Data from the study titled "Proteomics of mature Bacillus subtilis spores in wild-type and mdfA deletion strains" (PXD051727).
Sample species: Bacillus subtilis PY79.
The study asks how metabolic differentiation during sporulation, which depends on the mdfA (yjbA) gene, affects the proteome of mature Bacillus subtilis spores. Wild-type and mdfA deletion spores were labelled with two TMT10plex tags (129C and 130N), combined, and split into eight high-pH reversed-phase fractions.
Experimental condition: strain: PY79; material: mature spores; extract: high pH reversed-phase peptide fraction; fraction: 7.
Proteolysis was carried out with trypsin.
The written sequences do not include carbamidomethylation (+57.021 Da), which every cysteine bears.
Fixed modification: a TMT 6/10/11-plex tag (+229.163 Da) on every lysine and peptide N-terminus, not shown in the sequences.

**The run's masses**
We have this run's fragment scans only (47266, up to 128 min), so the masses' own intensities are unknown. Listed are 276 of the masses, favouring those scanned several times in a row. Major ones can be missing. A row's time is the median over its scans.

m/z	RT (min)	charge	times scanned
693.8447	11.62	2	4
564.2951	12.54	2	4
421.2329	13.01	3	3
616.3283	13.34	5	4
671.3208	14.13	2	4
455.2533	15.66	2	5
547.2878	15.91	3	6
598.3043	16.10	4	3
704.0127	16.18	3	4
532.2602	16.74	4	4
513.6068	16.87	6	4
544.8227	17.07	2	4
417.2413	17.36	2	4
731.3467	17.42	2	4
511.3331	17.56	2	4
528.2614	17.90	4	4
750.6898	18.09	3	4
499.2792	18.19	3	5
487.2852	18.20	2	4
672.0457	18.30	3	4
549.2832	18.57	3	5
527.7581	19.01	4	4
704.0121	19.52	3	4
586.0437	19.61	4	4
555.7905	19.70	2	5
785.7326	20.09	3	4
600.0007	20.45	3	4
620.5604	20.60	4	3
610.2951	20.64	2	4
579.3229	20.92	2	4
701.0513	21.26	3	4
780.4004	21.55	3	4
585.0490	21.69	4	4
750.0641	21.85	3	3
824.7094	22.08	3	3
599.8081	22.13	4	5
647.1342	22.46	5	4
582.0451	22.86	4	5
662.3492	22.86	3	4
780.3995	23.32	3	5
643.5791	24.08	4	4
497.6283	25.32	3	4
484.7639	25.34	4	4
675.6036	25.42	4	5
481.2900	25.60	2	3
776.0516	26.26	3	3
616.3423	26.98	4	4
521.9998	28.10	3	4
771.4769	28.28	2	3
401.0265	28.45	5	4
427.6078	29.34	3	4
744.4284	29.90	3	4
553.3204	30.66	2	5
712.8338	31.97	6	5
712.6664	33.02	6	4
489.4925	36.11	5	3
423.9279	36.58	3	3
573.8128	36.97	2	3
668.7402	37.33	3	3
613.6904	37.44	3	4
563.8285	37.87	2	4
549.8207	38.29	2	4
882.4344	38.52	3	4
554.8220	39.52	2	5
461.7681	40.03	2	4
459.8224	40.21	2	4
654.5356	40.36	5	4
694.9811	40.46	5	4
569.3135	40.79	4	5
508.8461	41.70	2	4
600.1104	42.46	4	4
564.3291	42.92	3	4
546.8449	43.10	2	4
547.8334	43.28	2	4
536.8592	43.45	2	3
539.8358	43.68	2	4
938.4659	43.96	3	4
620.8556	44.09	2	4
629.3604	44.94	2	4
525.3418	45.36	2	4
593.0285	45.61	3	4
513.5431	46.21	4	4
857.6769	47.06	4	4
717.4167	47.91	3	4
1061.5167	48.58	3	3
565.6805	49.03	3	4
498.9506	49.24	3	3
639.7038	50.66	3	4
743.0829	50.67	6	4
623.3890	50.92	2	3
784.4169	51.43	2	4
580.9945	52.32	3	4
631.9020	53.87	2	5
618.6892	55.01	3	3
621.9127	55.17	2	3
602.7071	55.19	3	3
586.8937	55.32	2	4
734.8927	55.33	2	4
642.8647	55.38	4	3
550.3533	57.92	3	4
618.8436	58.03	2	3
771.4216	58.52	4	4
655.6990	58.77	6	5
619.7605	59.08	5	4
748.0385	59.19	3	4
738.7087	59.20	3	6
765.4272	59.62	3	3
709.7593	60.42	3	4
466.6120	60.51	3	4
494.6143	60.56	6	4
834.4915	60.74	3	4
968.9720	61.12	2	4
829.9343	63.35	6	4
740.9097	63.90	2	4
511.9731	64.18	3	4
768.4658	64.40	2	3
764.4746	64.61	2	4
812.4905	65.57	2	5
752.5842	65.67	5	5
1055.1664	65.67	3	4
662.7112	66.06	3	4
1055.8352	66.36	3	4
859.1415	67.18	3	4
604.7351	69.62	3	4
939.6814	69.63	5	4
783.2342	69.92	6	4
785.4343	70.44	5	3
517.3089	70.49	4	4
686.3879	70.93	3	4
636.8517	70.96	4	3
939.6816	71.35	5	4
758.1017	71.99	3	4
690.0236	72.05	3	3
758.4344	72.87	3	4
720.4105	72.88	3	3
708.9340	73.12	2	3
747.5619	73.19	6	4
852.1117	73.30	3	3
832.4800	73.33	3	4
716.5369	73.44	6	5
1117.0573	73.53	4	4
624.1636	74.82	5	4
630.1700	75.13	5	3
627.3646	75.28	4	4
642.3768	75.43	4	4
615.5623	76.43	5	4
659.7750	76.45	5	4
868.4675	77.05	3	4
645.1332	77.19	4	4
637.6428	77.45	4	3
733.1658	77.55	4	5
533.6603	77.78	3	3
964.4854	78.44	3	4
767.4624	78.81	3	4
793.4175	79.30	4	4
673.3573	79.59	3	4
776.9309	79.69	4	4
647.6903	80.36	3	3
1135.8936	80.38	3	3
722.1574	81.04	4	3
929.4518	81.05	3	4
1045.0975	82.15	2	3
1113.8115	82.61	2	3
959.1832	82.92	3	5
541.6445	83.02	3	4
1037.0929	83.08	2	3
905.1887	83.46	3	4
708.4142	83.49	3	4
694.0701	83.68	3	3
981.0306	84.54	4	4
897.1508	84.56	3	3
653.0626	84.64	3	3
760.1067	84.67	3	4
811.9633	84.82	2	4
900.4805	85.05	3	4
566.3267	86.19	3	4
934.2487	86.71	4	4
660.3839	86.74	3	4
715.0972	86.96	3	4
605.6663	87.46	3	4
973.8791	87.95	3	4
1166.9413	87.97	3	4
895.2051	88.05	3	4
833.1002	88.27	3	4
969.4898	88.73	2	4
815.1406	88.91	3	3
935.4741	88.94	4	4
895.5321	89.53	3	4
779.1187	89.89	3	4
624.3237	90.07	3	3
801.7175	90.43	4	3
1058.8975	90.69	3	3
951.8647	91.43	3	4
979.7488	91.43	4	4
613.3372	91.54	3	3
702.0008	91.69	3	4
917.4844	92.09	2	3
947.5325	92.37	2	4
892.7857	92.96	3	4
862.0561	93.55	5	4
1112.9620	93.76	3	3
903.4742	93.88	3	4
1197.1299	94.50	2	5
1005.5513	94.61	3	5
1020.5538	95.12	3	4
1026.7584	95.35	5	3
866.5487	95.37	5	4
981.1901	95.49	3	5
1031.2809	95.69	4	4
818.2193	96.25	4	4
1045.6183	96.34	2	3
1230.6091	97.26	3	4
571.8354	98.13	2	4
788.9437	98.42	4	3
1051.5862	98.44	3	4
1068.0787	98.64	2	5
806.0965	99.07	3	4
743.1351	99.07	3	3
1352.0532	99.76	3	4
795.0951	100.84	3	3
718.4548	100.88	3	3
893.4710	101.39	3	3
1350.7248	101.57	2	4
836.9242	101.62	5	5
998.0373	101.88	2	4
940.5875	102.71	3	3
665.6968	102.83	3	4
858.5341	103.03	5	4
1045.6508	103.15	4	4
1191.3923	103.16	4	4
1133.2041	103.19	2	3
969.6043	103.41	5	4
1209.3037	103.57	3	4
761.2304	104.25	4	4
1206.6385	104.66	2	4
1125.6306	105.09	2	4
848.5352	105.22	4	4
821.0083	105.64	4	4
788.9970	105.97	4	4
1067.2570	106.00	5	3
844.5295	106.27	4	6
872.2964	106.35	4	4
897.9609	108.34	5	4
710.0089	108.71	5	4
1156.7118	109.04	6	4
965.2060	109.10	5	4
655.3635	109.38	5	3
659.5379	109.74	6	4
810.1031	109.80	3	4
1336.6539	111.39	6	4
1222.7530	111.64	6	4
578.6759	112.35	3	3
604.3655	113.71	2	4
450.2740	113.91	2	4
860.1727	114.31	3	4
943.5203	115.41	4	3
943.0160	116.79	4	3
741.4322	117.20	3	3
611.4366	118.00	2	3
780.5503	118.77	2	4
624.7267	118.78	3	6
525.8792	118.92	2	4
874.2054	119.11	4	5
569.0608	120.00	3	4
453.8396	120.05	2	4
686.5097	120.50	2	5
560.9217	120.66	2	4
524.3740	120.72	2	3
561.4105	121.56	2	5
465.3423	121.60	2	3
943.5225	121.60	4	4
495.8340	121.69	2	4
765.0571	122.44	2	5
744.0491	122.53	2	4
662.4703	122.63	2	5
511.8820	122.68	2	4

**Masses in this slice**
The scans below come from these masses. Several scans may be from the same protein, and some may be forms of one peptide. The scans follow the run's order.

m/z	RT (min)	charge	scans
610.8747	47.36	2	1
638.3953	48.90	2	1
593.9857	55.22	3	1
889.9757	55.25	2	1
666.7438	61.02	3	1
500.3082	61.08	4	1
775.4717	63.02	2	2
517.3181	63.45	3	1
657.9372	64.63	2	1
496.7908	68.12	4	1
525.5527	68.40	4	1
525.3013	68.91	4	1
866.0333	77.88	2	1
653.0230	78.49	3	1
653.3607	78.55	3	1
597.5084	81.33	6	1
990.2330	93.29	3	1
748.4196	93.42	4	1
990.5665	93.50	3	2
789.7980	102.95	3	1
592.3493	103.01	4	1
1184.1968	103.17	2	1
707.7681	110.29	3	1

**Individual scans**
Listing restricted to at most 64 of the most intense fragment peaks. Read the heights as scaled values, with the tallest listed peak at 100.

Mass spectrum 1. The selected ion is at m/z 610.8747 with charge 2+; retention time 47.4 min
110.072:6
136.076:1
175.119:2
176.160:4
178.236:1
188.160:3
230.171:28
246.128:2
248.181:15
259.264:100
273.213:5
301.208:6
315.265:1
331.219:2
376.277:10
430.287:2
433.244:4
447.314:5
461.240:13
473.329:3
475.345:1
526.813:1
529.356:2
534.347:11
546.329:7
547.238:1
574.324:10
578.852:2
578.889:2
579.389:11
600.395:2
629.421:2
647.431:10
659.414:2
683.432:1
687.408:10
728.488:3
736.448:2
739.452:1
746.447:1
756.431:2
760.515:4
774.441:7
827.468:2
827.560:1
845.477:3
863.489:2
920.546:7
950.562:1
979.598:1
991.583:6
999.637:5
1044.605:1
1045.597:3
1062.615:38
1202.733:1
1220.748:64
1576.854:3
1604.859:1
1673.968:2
ID: ACILSAK (confidence 99%)
Source protein: Uncharacterized protein YrhO (yrhO, O05405)
Annotation: 230.171 = intact tag, 273.213 = a1, 301.208 = b1, 376.277 = y1, 430.287 = y2-NH3, 433.244 = a2, 447.314 = y2, 461.240 = b2, 534.347 = y3, 546.329 = a3, 574.324 = b3, 629.421 = y4-H2O, 647.431 = y4, 659.414 = a4, 687.408 = b4, 746.447 = a5, 756.431 = b5-H2O, 760.515 = y5, 774.441 = b5, 827.468 = b6-H2O, 845.477 = b6, 920.546 = y6, 1220.748 = precursor

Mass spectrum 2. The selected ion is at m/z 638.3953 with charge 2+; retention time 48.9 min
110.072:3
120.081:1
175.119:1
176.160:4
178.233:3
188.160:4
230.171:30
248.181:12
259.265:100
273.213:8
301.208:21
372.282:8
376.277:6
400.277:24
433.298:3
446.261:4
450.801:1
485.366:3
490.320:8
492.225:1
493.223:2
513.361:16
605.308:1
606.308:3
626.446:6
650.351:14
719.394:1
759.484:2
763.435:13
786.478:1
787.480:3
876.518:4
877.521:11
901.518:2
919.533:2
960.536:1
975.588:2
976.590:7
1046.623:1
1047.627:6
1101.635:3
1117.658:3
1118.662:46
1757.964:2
ID: AVILCGGK (confidence 99%)
Source protein: Probable glucose-1-phosphate cytidylyltransferase (yfnH, O06486)
Annotation: 230.171 = intact tag, 273.213 = a1, 301.208 = b1, 372.282 = a2, 376.277 = y1, 400.277 = b2, 433.298 = y2, 485.366 = a3, 490.320 = y3, 513.361 = b3, 626.446 = b4, 650.351 = y4, 763.435 = y5, 786.478 = b5, 876.518 = y6, 975.588 = y7

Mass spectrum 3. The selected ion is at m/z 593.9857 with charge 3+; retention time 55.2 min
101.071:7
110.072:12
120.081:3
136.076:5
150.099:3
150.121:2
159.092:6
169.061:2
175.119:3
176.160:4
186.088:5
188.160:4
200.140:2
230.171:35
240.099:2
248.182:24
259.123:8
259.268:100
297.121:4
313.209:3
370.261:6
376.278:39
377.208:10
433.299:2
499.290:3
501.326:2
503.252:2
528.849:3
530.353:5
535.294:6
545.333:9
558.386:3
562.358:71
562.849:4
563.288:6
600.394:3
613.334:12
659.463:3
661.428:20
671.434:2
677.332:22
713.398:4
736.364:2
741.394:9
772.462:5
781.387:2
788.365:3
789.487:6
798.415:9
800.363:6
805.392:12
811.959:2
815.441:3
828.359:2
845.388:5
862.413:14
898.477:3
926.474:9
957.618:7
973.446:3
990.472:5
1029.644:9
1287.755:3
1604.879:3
ID: M[+15.9949]WNQGQQVWK with an M+1 precursor (confidence 98%)
Source protein: Probable glucose-1-phosphate cytidylyltransferase (yfnH, O06486)
Annotation: 101.071 = Q immonium, 159.092 = W immonium, 186.088 = internal QG, 230.171 = intact tag, 376.278 = y1, 377.208 = b1, 499.290 = b2-CH4SO, 535.294 = a2, 545.333 = y2-NH3, 562.358 = y2, 563.288 = b2, 613.334 = b3-CH4SO, 661.428 = y3, 677.332 = b3, 741.394 = b4-CH4SO, 772.462 = y4-NH3, 788.365 = b4-NH3, 789.487 = y4, 798.415 = b5-CH4SO, 805.392 = b4, 845.388 = b5-NH3, 862.413 = b5, 926.474 = b6-CH4SO, 973.446 = b6-NH3, 990.472 = b6

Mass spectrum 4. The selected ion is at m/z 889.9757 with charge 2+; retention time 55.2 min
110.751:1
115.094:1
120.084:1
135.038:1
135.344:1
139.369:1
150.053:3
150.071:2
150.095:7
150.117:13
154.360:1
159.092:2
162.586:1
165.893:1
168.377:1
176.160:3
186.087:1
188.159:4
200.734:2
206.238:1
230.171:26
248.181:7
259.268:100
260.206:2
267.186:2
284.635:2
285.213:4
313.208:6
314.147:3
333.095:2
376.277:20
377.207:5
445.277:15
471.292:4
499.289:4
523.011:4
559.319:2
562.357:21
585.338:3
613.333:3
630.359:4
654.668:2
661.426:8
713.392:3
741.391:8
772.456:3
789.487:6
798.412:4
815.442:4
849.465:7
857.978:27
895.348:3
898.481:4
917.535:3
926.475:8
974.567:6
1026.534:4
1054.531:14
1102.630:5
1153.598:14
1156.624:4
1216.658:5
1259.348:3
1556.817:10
ID: M[+15.9949]WNQGQQVWK (confidence 99%)
Source protein: Probable glucose-1-phosphate cytidylyltransferase (yfnH, O06486)
Annotation: 159.092 = W immonium, 230.171 = intact tag, 376.277 = y1, 377.207 = b1, 499.289 = b2-CH4SO, 562.357 = y2, 613.333 = b3-CH4SO, 661.426 = y3, 741.391 = b4-CH4SO, 772.456 = y4-NH3, 789.487 = y4, 798.412 = b5-CH4SO, 857.978 = precursor-CH4SO^2, 917.535 = y5, 926.475 = b6-CH4SO, 974.567 = y6, 1054.531 = b7-CH4SO, 1102.630 = y7, 1153.598 = b8-CH4SO, 1216.658 = y8

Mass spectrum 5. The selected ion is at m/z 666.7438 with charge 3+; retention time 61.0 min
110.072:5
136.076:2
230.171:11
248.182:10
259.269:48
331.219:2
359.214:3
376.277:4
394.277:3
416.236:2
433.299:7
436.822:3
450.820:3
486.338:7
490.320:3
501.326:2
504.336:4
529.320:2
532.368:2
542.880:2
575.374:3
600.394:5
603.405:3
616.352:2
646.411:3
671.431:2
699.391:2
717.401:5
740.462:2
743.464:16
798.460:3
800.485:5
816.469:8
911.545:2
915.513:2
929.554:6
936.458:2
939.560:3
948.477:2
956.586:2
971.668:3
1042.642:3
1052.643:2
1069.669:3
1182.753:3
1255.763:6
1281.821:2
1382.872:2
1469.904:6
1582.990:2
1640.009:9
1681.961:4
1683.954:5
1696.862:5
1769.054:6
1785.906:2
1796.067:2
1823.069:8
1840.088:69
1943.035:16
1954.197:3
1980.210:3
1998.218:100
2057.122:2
ID: EGLSTVIIGRPNVGK (confidence 99%)
Source protein: tRNA modification GTPase MnmE (mnmE, P25811)
Annotation: 230.171 = intact tag, 331.219 = a1, 359.214 = b1, 376.277 = y1, 416.236 = b2, 433.299 = y2, 501.326 = a3, 529.320 = b3, 532.368 = y3, 616.352 = b4, 646.411 = y4, 699.391 = b5-H2O, 717.401 = b5, 743.464 = y5, 798.460 = b6-H2O, 816.469 = b6, 911.545 = b7-H2O, 929.554 = b7, 939.560 = y7-NH3, 956.586 = y7, 1042.642 = b8, 1052.643 = y8-NH3, 1069.669 = y8, 1182.753 = y9, 1255.763 = b10, 1281.821 = y10, 1382.872 = y11, 1469.904 = y12, 1582.990 = y13, 1640.009 = y14, 1998.218 = precursor
Looks chimeric with: KLSIAIDGPAAAGK (3+), giving 504.336 = y3, 575.374 = y4, 800.485 = y7, 915.513 = y8, 971.668 = b5

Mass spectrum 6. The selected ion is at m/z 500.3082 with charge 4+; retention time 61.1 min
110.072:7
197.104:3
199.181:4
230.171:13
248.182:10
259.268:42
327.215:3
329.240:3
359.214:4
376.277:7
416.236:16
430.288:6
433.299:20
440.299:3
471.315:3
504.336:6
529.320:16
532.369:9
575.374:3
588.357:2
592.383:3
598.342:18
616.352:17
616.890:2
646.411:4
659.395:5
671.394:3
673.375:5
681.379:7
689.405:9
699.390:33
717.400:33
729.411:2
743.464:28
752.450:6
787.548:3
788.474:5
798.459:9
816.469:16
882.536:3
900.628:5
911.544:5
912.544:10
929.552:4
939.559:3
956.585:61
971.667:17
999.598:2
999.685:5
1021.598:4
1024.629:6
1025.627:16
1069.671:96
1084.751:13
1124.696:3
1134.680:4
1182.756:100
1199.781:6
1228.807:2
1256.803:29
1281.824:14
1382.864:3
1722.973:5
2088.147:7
Same neutral mass as scan 5, at another charge and at about the same time. Recurring here: that scan's y3, y4, y5, y7, y8, y9, y10 and y11.
ID: EGLSTVIIGRPNVGK (confidence 99%)
Source protein: tRNA modification GTPase MnmE (mnmE, P25811)
Annotation: 230.171 = intact tag, 327.215 = internal IGR, 359.214 = b1, 376.277 = y1, 416.236 = b2, 433.299 = y2, 440.299 = internal IIGR, 529.320 = b3, 532.369 = y3, 588.357 = a4, 598.342 = b4-H2O, 616.352 = b4, 646.411 = y4, 689.405 = a5, 699.390 = b5-H2O, 717.400 = b5, 743.464 = y5, 788.474 = a6, 798.459 = b6-H2O, 816.469 = b6, 882.536 = y6-NH3, 911.544 = b7-H2O, 929.552 = b7, 939.559 = y7-NH3, 956.585 = y7, 1024.629 = b8-H2O, 1069.671 = y8, 1182.756 = y9, 1281.824 = y10, 1382.864 = y11
Looks chimeric with: KLSIAIDGPAAAGK (4+), giving 504.336 = y3, 575.374 = y4, 787.548 = b3, 900.628 = b4, 971.667 = b5, 1084.751 = b6, 1199.781 = b7, 1256.803 = b8

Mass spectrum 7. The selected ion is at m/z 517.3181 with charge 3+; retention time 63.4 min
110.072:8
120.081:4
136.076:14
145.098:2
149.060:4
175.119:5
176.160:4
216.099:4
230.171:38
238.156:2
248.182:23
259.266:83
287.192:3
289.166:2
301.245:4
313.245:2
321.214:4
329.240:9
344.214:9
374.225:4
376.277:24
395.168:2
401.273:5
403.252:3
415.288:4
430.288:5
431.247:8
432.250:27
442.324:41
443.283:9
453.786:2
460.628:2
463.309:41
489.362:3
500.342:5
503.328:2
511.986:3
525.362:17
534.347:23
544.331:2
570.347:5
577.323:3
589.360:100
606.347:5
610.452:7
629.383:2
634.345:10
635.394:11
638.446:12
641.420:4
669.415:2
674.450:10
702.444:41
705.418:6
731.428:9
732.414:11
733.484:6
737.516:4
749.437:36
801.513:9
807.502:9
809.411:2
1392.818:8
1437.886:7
ID: VLM[+15.9949]IVNTASK (confidence 99%)
Source protein: Glutathione peroxidase homolog BsaA (bsaA, P52035)
Annotation: 216.099 = internal NT, 230.171 = intact tag, 301.245 = a1, 329.240 = b1, 376.277 = y1, 442.324 = b2, 463.309 = y2, 525.362 = b3-CH4SO, 534.347 = y3, 589.360 = b3, 635.394 = y4, 638.446 = b4-CH4SO, 674.450 = a4, 702.444 = b4, 731.428 = y5-H2O, 732.414 = y5-NH3, 737.516 = b5-CH4SO, 749.437 = y5, 801.513 = b5

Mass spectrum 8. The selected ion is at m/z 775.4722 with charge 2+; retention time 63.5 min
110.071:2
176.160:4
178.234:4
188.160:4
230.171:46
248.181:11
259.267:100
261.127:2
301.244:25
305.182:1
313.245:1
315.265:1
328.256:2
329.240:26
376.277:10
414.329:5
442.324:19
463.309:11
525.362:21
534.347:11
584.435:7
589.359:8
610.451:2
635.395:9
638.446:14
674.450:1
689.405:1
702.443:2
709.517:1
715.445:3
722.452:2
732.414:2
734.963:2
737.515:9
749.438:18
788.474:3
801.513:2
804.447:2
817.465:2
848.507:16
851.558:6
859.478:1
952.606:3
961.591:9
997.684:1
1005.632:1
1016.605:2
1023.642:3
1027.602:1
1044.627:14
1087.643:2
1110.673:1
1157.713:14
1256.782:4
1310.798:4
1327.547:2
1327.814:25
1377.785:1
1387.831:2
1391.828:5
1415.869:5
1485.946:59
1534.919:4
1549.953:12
Same neutral mass as scan 7, in a different charge state and at about the same time. Recurring here: scan 7's b3, b4, b5, y1, y2, y3, y4 and y5.
ID: VLM[+15.9949]IVNTASK (confidence 99%)
Source protein: Glutathione peroxidase homolog BsaA (bsaA, P52035)
Annotation: 230.171 = intact tag, 301.244 = a1, 329.240 = b1, 376.277 = y1, 414.329 = a2, 442.324 = b2, 463.309 = y2, 525.362 = b3-CH4SO, 534.347 = y3, 589.359 = b3, 635.395 = y4, 638.446 = b4-CH4SO, 674.450 = a4, 702.443 = b4, 732.414 = y5-NH3, 737.515 = b5-CH4SO, 749.438 = y5, 801.513 = b5, 848.507 = y6, 851.558 = b6-CH4SO, 952.606 = b7-CH4SO, 961.591 = y7, 1016.605 = b7, 1023.642 = b8-CH4SO, 1044.627 = y8-CH4SO, 1087.643 = b8, 1110.673 = b9-CH4SO, 1157.713 = y9-CH4SO, 1549.953 = precursor

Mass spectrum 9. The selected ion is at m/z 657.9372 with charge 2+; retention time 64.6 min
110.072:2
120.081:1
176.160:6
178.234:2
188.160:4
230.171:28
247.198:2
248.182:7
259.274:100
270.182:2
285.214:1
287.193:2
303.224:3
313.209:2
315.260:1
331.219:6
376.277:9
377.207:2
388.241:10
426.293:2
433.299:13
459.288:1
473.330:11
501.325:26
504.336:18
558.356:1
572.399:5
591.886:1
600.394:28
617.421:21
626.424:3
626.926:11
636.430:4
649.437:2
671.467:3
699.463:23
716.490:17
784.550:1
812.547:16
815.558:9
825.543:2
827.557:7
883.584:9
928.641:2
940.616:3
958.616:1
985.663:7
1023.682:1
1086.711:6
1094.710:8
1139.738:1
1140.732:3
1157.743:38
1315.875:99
ID: LSALVRRLR with an M+2 precursor (confidence 85%)
Source protein: tRNA modification GTPase MnmE (mnmE, P25811)
Annotation: 315.260 = a1, 473.330 = a3, 501.325 = b3, 504.336 = b7-H2O^2, 600.394 = y4, 699.463 = y5, 812.547 = y6, 883.584 = y7

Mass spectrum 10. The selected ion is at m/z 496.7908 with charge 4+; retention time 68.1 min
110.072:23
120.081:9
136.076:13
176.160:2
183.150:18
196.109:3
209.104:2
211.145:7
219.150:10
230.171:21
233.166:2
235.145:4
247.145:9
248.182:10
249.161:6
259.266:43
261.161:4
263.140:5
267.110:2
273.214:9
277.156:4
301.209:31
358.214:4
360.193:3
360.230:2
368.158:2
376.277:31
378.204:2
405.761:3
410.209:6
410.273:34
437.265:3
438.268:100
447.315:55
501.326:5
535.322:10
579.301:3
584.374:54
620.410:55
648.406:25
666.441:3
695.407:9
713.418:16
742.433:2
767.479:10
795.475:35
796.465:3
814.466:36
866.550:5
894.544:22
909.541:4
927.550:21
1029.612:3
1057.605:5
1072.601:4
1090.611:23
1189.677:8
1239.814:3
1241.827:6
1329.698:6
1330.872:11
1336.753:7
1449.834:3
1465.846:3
ID: AHPLFVYLTEHAK (confidence 99%)
Source protein: Glutathione peroxidase homolog BsaA (bsaA, P52035)
Annotation: 110.072 = H immonium, 120.081 = F immonium, 136.076 = Y immonium, 183.150 = internal PL-CO, 209.104 = internal HA, 211.145 = internal PL, 219.150 = internal FV-CO, 230.171 = intact tag, 233.166 = internal LF-CO, 235.145 = internal VY-CO, 247.145 = internal FV, 249.161 = internal YL-CO, 261.161 = internal LF, 263.140 = internal VY, 267.110 = internal EH, 273.214 = a1, 277.156 = internal YL, 301.209 = b1, 358.214 = internal PLF, 360.193 = internal YLT-H2O, 360.230 = internal LFV, 368.158 = internal TEH, 376.277 = y1, 378.204 = internal YLT, 410.209 = internal FVY, 410.273 = a2, 438.268 = b2, 447.315 = y2, 535.322 = b3, 584.374 = y3, 620.410 = a4, 648.406 = b4, 695.407 = y4-H2O, 713.418 = y4, 767.479 = a5, 795.475 = b5, 814.466 = y5, 866.550 = a6, 894.544 = b6, 909.541 = y6-H2O, 927.550 = y6, 1029.612 = a7, 1057.605 = b7, 1072.601 = y7-H2O, 1090.611 = y7, 1189.677 = y8, 1336.753 = y9, 1449.834 = y10

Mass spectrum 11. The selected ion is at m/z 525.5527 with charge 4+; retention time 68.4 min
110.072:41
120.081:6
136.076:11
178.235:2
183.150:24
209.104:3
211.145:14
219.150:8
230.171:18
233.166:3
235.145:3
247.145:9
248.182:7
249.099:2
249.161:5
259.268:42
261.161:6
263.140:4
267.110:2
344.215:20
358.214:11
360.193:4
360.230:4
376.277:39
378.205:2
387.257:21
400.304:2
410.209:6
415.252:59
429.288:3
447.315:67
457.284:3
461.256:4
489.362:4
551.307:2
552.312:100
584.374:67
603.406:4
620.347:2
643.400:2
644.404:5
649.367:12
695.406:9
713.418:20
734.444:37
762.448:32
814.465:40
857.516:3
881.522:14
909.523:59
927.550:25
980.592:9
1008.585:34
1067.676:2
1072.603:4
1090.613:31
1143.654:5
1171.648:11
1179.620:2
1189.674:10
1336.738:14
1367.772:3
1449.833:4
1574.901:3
ID: NAHPLFVYLTEHAK with an M+1 precursor (confidence 99%)
Source protein: Glutathione peroxidase homolog BsaA (bsaA, P52035)
Annotation: 110.072 = H immonium, 120.081 = F immonium, 136.076 = Y immonium, 183.150 = internal PL-CO, 209.104 = internal AH, 211.145 = internal PL, 219.150 = internal FV-CO, 230.171 = intact tag, 233.166 = internal LF-CO, 235.145 = internal VY-CO, 247.145 = internal FV, 249.099 = internal EH-H2O, 261.161 = internal LF, 263.140 = internal VY, 267.110 = internal EH, 344.215 = b1, 358.214 = internal PLF, 360.193 = internal YLT-H2O, 360.230 = internal LFV, 376.277 = y1, 378.205 = internal YLT, 387.257 = a2, 410.209 = internal FVY, 415.252 = b2, 447.315 = y2, 457.284 = internal PLFV, 552.312 = b3, 584.374 = y3, 620.347 = internal PLFVY, 649.367 = b4, 695.406 = y4-H2O, 713.418 = y4, 762.448 = b5, 814.465 = y5, 881.522 = a6, 909.523 = b6, 927.550 = y6, 980.592 = a7, 1008.585 = b7, 1072.603 = y7-H2O, 1090.613 = y7, 1143.654 = a8, 1171.648 = b8, 1189.674 = y8, 1367.772 = b10-H2O, 1449.833 = y10

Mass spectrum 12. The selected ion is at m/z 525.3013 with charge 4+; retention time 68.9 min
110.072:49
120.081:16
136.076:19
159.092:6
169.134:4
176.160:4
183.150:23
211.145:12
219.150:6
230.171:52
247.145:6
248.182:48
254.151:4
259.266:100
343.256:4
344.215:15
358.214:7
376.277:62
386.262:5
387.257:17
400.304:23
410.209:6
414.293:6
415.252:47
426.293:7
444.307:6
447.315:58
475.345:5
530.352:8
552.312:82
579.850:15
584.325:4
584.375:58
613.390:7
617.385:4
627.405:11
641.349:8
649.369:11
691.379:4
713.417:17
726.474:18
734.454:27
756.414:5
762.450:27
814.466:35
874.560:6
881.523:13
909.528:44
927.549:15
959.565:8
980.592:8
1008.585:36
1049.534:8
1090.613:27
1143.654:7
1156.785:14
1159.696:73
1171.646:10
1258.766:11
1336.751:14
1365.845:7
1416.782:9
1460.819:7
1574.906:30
Compared with scan 10, the neutral mass is about 114.04 Da heavier. The peaks in common include that scan's y1, y2, y3, y4, y5, y6, y7 and y9. Moved by the same mass: that scan's b1 to 415.252 (b2 here), b2 to 552.312 (b3 here), b3 to 649.369 (b4 here), b4 to 762.450 (b5 here), b6 to 1008.585 (b7 here).
ID: NAHPLFVYLTEHAK (confidence 99%)
Source protein: Glutathione peroxidase homolog BsaA (bsaA, P52035)
Annotation: 110.072 = H immonium, 120.081 = F immonium, 136.076 = Y immonium, 183.150 = internal PL-CO, 211.145 = internal PL, 219.150 = internal FV-CO, 230.171 = intact tag, 247.145 = internal FV, 344.215 = b1, 358.214 = internal PLF, 376.277 = y1, 387.257 = a2, 410.209 = internal FVY, 415.252 = b2, 447.315 = y2, 552.312 = b3, 584.375 = y3, 649.369 = b4, 713.417 = y4, 734.454 = a5, 762.450 = b5, 814.466 = y5, 927.549 = y6, 980.592 = a7, 1008.585 = b7, 1090.613 = y7, 1143.654 = a8, 1171.646 = b8, 1336.751 = y9

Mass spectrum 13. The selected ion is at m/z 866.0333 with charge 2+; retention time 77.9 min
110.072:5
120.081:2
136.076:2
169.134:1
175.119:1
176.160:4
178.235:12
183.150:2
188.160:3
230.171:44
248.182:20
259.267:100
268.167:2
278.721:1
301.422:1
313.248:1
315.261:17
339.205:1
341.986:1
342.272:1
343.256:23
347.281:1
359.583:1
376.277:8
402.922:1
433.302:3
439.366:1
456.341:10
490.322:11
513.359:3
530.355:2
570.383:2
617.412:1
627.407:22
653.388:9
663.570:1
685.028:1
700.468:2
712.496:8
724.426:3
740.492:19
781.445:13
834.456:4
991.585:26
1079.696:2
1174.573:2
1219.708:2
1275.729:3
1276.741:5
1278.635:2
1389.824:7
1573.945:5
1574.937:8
ID: IIGGGLPIGAYGGK (confidence 99%)
Source protein: Glutamate-1-semialdehyde 2,1-aminomutase 2 (gsaB, P71084)
Annotation: 136.076 = Y immonium, 230.171 = intact tag, 268.167 = internal GLP, 315.261 = a1, 339.205 = internal PIGA, 343.256 = b1, 376.277 = y1, 433.302 = y2, 456.341 = b2, 490.322 = y3, 513.359 = b3, 570.383 = b4, 627.407 = b5, 653.388 = y4, 712.496 = a6, 724.426 = y5, 740.492 = b6, 781.445 = y6, 991.585 = y8, 1275.729 = y12

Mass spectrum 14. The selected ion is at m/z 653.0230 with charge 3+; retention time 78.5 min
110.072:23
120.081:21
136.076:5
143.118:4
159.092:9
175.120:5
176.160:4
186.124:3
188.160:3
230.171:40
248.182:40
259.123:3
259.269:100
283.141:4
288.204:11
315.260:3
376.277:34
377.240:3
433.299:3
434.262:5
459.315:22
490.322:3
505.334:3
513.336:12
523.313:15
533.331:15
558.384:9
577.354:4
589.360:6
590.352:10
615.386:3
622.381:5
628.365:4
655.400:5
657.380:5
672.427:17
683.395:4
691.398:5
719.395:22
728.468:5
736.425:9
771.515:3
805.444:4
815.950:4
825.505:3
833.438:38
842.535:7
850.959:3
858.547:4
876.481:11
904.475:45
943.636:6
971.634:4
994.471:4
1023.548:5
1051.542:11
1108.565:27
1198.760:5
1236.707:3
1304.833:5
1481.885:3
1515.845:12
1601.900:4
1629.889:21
ID: FGVGENAFGINVM[+15.9949]K (confidence 99%)
Source protein: Chemotaxis protein CheV (cheV, P37599)
Annotation: 120.081 = F immonium, 230.171 = intact tag, 376.277 = y1, 377.240 = b1, 434.262 = b2, 459.315 = y2-CH4SO, 505.334 = a3, 523.313 = y2, 533.331 = b3, 558.384 = y3-CH4SO, 590.352 = b4, 622.381 = y3, 672.427 = y4-CH4SO, 691.398 = a5, 719.395 = b5, 736.425 = y4, 805.444 = a6, 833.438 = b6, 842.535 = y6-CH4SO, 876.481 = a7, 904.475 = b7, 1023.548 = a8, 1051.542 = b8, 1108.565 = b9

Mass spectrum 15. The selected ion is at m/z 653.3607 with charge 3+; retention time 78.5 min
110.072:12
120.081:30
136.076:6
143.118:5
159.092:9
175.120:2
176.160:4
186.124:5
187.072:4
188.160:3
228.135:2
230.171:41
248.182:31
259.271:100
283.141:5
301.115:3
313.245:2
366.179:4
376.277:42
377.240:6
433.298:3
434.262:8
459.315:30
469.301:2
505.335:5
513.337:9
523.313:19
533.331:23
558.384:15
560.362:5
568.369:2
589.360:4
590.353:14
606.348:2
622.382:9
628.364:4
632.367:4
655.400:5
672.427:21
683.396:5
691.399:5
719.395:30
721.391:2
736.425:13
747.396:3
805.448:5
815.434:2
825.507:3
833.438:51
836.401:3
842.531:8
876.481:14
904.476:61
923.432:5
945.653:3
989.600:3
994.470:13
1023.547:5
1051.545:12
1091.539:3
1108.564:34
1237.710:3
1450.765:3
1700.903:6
ID: FGVGENAFGINVM[+15.9949]K with an M+1 precursor (confidence 99%)
Source protein: Chemotaxis protein CheV (cheV, P37599)
Annotation: 120.081 = F immonium, 187.072 = internal GE, 228.135 = internal IN, 230.171 = intact tag, 301.115 = internal GEN, 376.277 = y1, 377.240 = b1, 434.262 = b2, 459.315 = y2-CH4SO, 505.335 = a3, 523.313 = y2, 533.331 = b3, 558.384 = y3-CH4SO, 590.353 = b4, 622.382 = y3, 672.427 = y4-CH4SO, 691.399 = a5, 719.395 = b5, 736.425 = y4, 805.448 = a6, 815.434 = b6-H2O, 833.438 = b6, 842.531 = y6-CH4SO, 876.481 = a7, 904.476 = b7, 989.600 = y7-CH4SO, 1023.547 = a8, 1051.545 = b8, 1091.539 = b9-NH3, 1108.564 = b9

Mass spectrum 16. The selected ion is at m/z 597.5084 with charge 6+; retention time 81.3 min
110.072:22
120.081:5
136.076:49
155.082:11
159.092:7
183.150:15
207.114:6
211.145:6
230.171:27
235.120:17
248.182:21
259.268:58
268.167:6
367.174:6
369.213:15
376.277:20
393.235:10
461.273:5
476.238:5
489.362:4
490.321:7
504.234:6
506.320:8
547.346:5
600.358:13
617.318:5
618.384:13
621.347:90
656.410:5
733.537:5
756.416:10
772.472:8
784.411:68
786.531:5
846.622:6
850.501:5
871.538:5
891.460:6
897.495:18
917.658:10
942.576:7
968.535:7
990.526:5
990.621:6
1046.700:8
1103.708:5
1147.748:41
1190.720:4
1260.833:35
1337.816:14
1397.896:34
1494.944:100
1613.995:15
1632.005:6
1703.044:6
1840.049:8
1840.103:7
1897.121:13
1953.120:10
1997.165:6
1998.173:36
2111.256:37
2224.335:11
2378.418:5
ID: YIDYLAAYGPIITGHAHPHITEAIKK (confidence 99%)
Source protein: Glutamate-1-semialdehyde 2,1-aminomutase 2 (gsaB, P71084)
Annotation: 110.072 = H immonium, 136.076 = Y immonium, 155.082 = internal GP, 183.150 = internal PI-CO, 211.145 = internal PI, 230.171 = intact tag, 235.120 = internal HP, 268.167 = internal GPI, 367.174 = internal TGHA, 376.277 = y1, 393.235 = b1, 506.320 = b2, 621.347 = b3, 733.537 = y2, 756.416 = a4, 784.411 = b4, 846.622 = y3, 897.495 = b5, 917.658 = y4, 968.535 = b6, 1046.700 = y5, 1147.748 = y6, 1260.833 = y7, 1397.896 = y8, 1494.944 = y9, 1613.995 = y10-H2O, 1632.005 = y10, 1703.044 = y11, 1840.103 = y12, 1897.121 = y13, 1998.173 = y14, 2111.256 = y15, 2224.335 = y16, 2378.418 = y18

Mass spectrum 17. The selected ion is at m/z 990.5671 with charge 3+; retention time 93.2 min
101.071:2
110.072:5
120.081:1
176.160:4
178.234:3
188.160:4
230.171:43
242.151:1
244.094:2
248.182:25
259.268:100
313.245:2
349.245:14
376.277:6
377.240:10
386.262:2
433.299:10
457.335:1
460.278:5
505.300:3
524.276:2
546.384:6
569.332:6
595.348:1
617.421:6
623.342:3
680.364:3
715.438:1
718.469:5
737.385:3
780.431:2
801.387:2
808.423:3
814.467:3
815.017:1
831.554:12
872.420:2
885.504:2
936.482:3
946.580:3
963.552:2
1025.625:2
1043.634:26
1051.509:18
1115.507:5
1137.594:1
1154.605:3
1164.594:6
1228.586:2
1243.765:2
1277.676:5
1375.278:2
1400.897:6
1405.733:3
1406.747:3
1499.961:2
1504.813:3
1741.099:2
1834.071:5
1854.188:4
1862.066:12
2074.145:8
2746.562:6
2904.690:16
ID: FM[+15.9949]YGGAQDLLQVKPDLTALGK with an M+1 precursor (confidence 99%)
Source protein: Glutamate-1-semialdehyde 2,1-aminomutase 2 (gsaB, P71084)
Annotation: 101.071 = Q immonium, 120.081 = F immonium, 230.171 = intact tag, 242.151 = internal ALG, 349.245 = a1, 376.277 = y1, 377.240 = b1, 433.299 = y2, 460.278 = b2-CH4SO, 524.276 = b2, 546.384 = y3, 617.421 = y4, 623.342 = b3-CH4SO, 680.364 = b4-CH4SO, 718.469 = y5, 737.385 = b5-CH4SO, 801.387 = b5, 808.423 = b6-CH4SO, 831.554 = y6, 872.420 = b6, 936.482 = b7-CH4SO, 946.580 = y7, 1025.625 = y8-H2O, 1043.634 = y8, 1051.509 = b8-CH4SO, 1115.507 = b8, 1164.594 = b9-CH4SO, 1228.586 = b9, 1277.676 = b10-CH4SO, 1400.897 = y9, 1405.733 = b11-CH4SO, 1406.747 = b11-CH4SO+i, 1499.961 = y10, 1504.813 = b12-CH4SO, 1741.099 = y12, 1854.188 = y13, 1862.066 = b13-CH4SO, 2074.145 = b15-CH4SO

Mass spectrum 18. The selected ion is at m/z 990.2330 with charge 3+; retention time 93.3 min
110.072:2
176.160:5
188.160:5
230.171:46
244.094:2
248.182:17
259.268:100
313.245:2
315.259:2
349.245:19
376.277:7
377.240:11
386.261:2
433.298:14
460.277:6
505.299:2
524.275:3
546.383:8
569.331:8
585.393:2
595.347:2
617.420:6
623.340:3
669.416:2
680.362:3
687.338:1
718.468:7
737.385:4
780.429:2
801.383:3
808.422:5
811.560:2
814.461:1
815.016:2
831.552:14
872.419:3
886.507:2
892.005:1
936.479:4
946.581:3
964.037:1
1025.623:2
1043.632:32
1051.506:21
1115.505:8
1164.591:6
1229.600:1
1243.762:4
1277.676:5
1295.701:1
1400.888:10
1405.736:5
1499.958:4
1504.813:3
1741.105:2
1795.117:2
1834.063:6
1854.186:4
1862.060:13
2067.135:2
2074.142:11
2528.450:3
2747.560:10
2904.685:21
ID: FM[+15.9949]YGGAQDLLQVKPDLTALGK (confidence 99%)
Source protein: Glutamate-1-semialdehyde 2,1-aminomutase 2 (gsaB, P71084)
Annotation: 230.171 = intact tag, 349.245 = a1, 376.277 = y1, 377.240 = b1, 433.298 = y2, 460.277 = b2-CH4SO, 524.275 = b2, 546.383 = y3, 585.393 = internal QVK, 617.420 = y4, 623.340 = b3-CH4SO, 669.416 = internal VKPD, 680.362 = b4-CH4SO, 687.338 = b3, 718.468 = y5, 737.385 = b5-CH4SO, 801.383 = b5, 808.422 = b6-CH4SO, 831.552 = y6, 872.419 = b6, 936.479 = b7-CH4SO, 946.581 = y7, 1025.623 = y8-H2O, 1043.632 = y8, 1051.506 = b8-CH4SO, 1115.505 = b8, 1164.591 = b9-CH4SO, 1277.676 = b10-CH4SO, 1400.888 = y9, 1405.736 = b11-CH4SO, 1499.958 = y10, 1504.813 = b12-CH4SO, 1741.105 = y12, 1854.186 = y13, 1862.060 = b13-CH4SO, 2074.142 = b15-CH4SO, 2528.450 = y20-CH4SO

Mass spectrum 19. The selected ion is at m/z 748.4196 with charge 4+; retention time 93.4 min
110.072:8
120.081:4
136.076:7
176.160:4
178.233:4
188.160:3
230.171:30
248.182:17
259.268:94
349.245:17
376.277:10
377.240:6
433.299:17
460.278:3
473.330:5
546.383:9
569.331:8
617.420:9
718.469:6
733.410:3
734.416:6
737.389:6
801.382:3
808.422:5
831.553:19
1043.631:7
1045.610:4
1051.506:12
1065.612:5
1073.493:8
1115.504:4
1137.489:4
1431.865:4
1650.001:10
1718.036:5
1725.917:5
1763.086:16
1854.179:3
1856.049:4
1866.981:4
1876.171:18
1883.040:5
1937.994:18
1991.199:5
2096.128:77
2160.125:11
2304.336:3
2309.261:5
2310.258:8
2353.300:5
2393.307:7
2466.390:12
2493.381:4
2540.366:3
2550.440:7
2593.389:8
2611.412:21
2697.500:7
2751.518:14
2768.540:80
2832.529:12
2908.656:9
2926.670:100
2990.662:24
Relative to scan 18, the neutral mass is about 21.97 Da heavier. Recurring here: scan 18's b5, b8, y1, y2, y3, y4, y5 and y6. Shifted by that mass: that scan's y8 to 1065.612, y12 to 1763.086, y13 to 1876.171.
ID: FM[+15.9949]YGGAQDLLQVKPDLTALGK and a sodium ion in place of a proton (+21.982 Da), position not fixed by the fragments (confidence 90%)
Source protein: Glutamate-1-semialdehyde 2,1-aminomutase 2 (gsaB, P71084)
Annotation: 120.081 = F immonium, 136.076 = Y immonium, 230.171 = intact tag, 349.245 = a1, 376.277 = y1, 377.240 = b1, 433.299 = y2, 460.278 = b2-CH4SO, 546.383 = y3, 617.420 = y4, 718.469 = y5, 737.389 = b5-CH4SO, 801.382 = b5, 808.422 = b6-CH4SO, 831.553 = y6, 1051.506 = b8-CH4SO, 1065.612 = y8, 1115.504 = b8, 1650.001 = y11, 1763.086 = y12, 1876.171 = y13, 1991.199 = y14, 2096.128 = b15-CH4SO, 2160.125 = b15, 2304.336 = y18, 2310.258 = b17-CH4SO, 2540.366 = b19-H2O, 2550.440 = y20-CH4SO, 2990.662 = precursor

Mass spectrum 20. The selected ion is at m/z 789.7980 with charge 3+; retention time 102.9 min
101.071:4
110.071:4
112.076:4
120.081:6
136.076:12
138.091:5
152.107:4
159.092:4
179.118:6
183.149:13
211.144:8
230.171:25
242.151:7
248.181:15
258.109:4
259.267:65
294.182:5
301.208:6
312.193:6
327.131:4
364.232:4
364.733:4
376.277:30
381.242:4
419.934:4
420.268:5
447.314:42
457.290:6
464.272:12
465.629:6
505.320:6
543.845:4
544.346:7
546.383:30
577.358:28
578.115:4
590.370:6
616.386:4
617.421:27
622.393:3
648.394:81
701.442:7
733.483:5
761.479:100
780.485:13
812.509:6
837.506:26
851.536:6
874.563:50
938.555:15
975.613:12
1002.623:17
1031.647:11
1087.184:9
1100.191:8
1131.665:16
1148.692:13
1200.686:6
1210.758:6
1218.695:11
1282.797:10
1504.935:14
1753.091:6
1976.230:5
ID: AYLALLQESPLTGYAVAK with an M+1 precursor (confidence 99%)
Source protein: Uncharacterized protein YrhO (yrhO, O05405)
Annotation: 101.071 = Q immonium, 136.076 = Y immonium, 183.149 = internal PL-CO, 211.144 = internal PL, 230.171 = intact tag, 242.151 = internal LQ, 258.109 = internal QE, 294.182 = internal PLT-H2O, 301.208 = b1, 312.193 = internal PLT, 376.277 = y1, 447.314 = y2, 464.272 = b2, 546.383 = y3, 577.358 = b3, 617.421 = y4, 648.394 = b4, 733.483 = a5, 761.479 = b5, 780.485 = y5, 837.506 = y6, 874.563 = b6, 938.555 = y7, 1002.623 = b7, 1131.665 = b8, 1148.692 = y9, 1200.686 = b9-H2O, 1218.695 = b9

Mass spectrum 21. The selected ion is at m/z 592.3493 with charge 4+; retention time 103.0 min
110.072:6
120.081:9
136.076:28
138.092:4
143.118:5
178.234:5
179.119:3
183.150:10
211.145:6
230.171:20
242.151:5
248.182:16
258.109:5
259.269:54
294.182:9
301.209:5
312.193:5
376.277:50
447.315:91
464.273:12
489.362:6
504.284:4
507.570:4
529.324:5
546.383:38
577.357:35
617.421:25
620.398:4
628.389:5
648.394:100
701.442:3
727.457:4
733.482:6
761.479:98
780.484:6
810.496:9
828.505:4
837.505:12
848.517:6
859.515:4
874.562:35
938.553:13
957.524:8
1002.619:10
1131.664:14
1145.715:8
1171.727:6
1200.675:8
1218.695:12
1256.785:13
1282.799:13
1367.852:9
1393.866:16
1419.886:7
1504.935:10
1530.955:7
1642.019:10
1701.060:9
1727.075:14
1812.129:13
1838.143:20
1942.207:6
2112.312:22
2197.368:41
ID: AYLALLQESPLTGYAVAK (confidence 99%)
Source protein: Uncharacterized protein YrhO (yrhO, O05405)
Annotation: 136.076 = Y immonium, 183.150 = internal PL-CO, 211.145 = internal PL, 230.171 = intact tag, 242.151 = internal LQ, 258.109 = internal QE, 294.182 = internal PLT-H2O, 301.209 = b1, 312.193 = internal PLT, 376.277 = y1, 447.315 = y2, 464.273 = b2, 546.383 = y3, 577.357 = b3, 617.421 = y4, 620.398 = a4, 648.394 = b4, 733.482 = a5, 761.479 = b5, 780.484 = y5, 837.505 = y6, 874.562 = b6, 938.553 = y7, 1002.619 = b7, 1131.664 = b8, 1218.695 = b9

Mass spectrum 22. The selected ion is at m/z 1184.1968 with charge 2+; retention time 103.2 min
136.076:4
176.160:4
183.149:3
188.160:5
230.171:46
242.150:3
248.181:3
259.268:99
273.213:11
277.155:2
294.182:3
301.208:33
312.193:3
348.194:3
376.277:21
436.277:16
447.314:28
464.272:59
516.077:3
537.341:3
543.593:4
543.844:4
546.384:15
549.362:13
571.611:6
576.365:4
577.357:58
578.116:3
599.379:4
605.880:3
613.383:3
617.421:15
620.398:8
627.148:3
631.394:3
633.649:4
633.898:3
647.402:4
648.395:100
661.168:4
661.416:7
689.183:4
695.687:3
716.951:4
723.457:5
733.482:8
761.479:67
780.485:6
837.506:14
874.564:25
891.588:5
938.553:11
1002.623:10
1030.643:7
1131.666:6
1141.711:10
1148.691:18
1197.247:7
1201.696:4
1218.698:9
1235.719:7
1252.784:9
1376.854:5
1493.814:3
ID: AYLALLQESPLTGYAVAK with an M+1 precursor (confidence 99%)
Source protein: Uncharacterized protein YrhO (yrhO, O05405)
Annotation: 136.076 = Y immonium, 230.171 = intact tag, 242.150 = internal LQ, 273.213 = a1, 277.155 = internal YL, 294.182 = internal PLT-H2O, 301.208 = b1, 312.193 = internal PLT, 348.194 = internal YLA, 376.277 = y1, 436.277 = a2, 447.314 = y2, 464.272 = b2, 546.384 = y3, 549.362 = a3, 577.357 = b3, 617.421 = y4, 620.398 = a4, 648.395 = b4, 733.482 = a5, 761.479 = b5, 780.485 = y5, 837.506 = y6, 874.564 = b6, 938.553 = y7, 1002.623 = b7, 1131.666 = b8, 1148.691 = y9, 1218.698 = b9, 1235.719 = y10

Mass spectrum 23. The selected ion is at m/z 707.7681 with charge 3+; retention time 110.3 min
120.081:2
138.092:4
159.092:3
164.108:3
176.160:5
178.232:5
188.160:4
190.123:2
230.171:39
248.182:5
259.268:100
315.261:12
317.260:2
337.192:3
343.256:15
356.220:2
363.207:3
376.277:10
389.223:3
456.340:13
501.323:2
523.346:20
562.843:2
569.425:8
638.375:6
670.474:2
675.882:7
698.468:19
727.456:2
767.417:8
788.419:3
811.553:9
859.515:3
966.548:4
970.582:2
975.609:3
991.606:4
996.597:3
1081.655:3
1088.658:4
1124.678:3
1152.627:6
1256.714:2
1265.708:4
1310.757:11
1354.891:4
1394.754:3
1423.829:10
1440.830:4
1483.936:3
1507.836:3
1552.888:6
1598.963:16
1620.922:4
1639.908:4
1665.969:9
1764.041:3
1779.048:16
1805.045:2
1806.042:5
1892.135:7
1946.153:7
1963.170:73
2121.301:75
ID: ILLEIWKEDFK (confidence 99%)
Source protein: Uncharacterized protein YrhO (yrhO, O05405)
Annotation: 120.081 = F immonium, 159.092 = W immonium, 230.171 = intact tag, 315.261 = a1, 343.256 = b1, 356.220 = internal LLE, 376.277 = y1, 456.340 = b2, 523.346 = y2, 562.843 = y5^2, 569.425 = b3, 638.375 = y3, 670.474 = a4, 698.468 = b4, 767.417 = y4, 788.419 = internal WKED, 811.553 = b5, 1124.678 = y5, 1310.757 = y6, 1354.891 = b7, 1423.829 = y7, 1483.936 = b8, 1552.888 = y8, 1598.963 = b9, 1665.969 = y9, 1779.048 = y10, 2121.301 = precursor

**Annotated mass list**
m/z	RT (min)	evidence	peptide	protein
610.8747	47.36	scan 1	ACILSAK	yrhO
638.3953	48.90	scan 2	AVILCGGK	yfnH
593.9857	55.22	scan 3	M[+15.9949]WNQGQQVWK with an M+1 precursor	yfnH
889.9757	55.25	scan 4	M[+15.9949]WNQGQQVWK	yfnH
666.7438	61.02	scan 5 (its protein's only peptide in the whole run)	EGLSTVIIGRPNVGK	mnmE (rests on one peptide)
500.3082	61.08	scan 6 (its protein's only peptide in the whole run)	EGLSTVIIGRPNVGK	mnmE (rests on one peptide)
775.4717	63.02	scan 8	VLM[+15.9949]IVNTASK	bsaA
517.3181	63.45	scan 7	VLM[+15.9949]IVNTASK	bsaA
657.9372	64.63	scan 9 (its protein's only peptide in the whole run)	LSALVRRLR with an M+2 precursor	mnmE (rests on one peptide)
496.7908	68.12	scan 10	AHPLFVYLTEHAK	bsaA
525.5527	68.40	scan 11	NAHPLFVYLTEHAK with an M+1 precursor	bsaA
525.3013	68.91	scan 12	NAHPLFVYLTEHAK	bsaA
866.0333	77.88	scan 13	IIGGGLPIGAYGGK	gsaB
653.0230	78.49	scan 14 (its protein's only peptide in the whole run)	FGVGENAFGINVM[+15.9949]K	cheV (rests on one peptide)
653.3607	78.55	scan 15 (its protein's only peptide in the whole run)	FGVGENAFGINVM[+15.9949]K with an M+1 precursor	cheV (rests on one peptide)
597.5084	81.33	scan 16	YIDYLAAYGPIITGHAHPHITEAIKK	gsaB
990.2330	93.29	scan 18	FM[+15.9949]YGGAQDLLQVKPDLTALGK	gsaB
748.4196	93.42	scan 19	FM[+15.9949]YGGAQDLLQVKPDLTALGK with a sodium ion in place of a proton (+21.982 Da); the site is not settled	gsaB
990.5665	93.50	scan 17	FM[+15.9949]YGGAQDLLQVKPDLTALGK with an M+1 precursor	gsaB
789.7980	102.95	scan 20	AYLALLQESPLTGYAVAK with an M+1 precursor	yrhO
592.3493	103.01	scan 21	AYLALLQESPLTGYAVAK	yrhO
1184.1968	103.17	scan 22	AYLALLQESPLTGYAVAK with an M+1 precursor	yrhO
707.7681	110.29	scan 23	ILLEIWKEDFK	yrhO

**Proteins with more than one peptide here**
- Scans 1, 20, 21, 22 and 23: 3 peptides of Uncharacterized protein YrhO (yrhO, O05405). These scans cover residues 21-38, 125-131 and 134-144 of its 275 residues.
- Scans 2, 3 and 4: 2 peptides of Probable glucose-1-phosphate cytidylyltransferase (yfnH, O06486). These scans cover residues 3-10 and 243-252 of its 254 residues.
- Scans 5, 6 and 9: 2 peptides of tRNA modification GTPase MnmE (mnmE, P25811). These scans cover residues 156-164 and 220-234 of its 459 residues.
- Scans 7, 8, 10, 11 and 12: 3 peptides of Glutathione peroxidase homolog BsaA (bsaA, P52035). These scans cover residues 25-34 and 101-114 of its 160 residues.
- Scans 13, 16, 17, 18 and 19: 3 peptides of Glutamate-1-semialdehyde 2,1-aminomutase 2 (gsaB, P71084). These scans cover residues 54-79 and 247-281 of its 429 residues.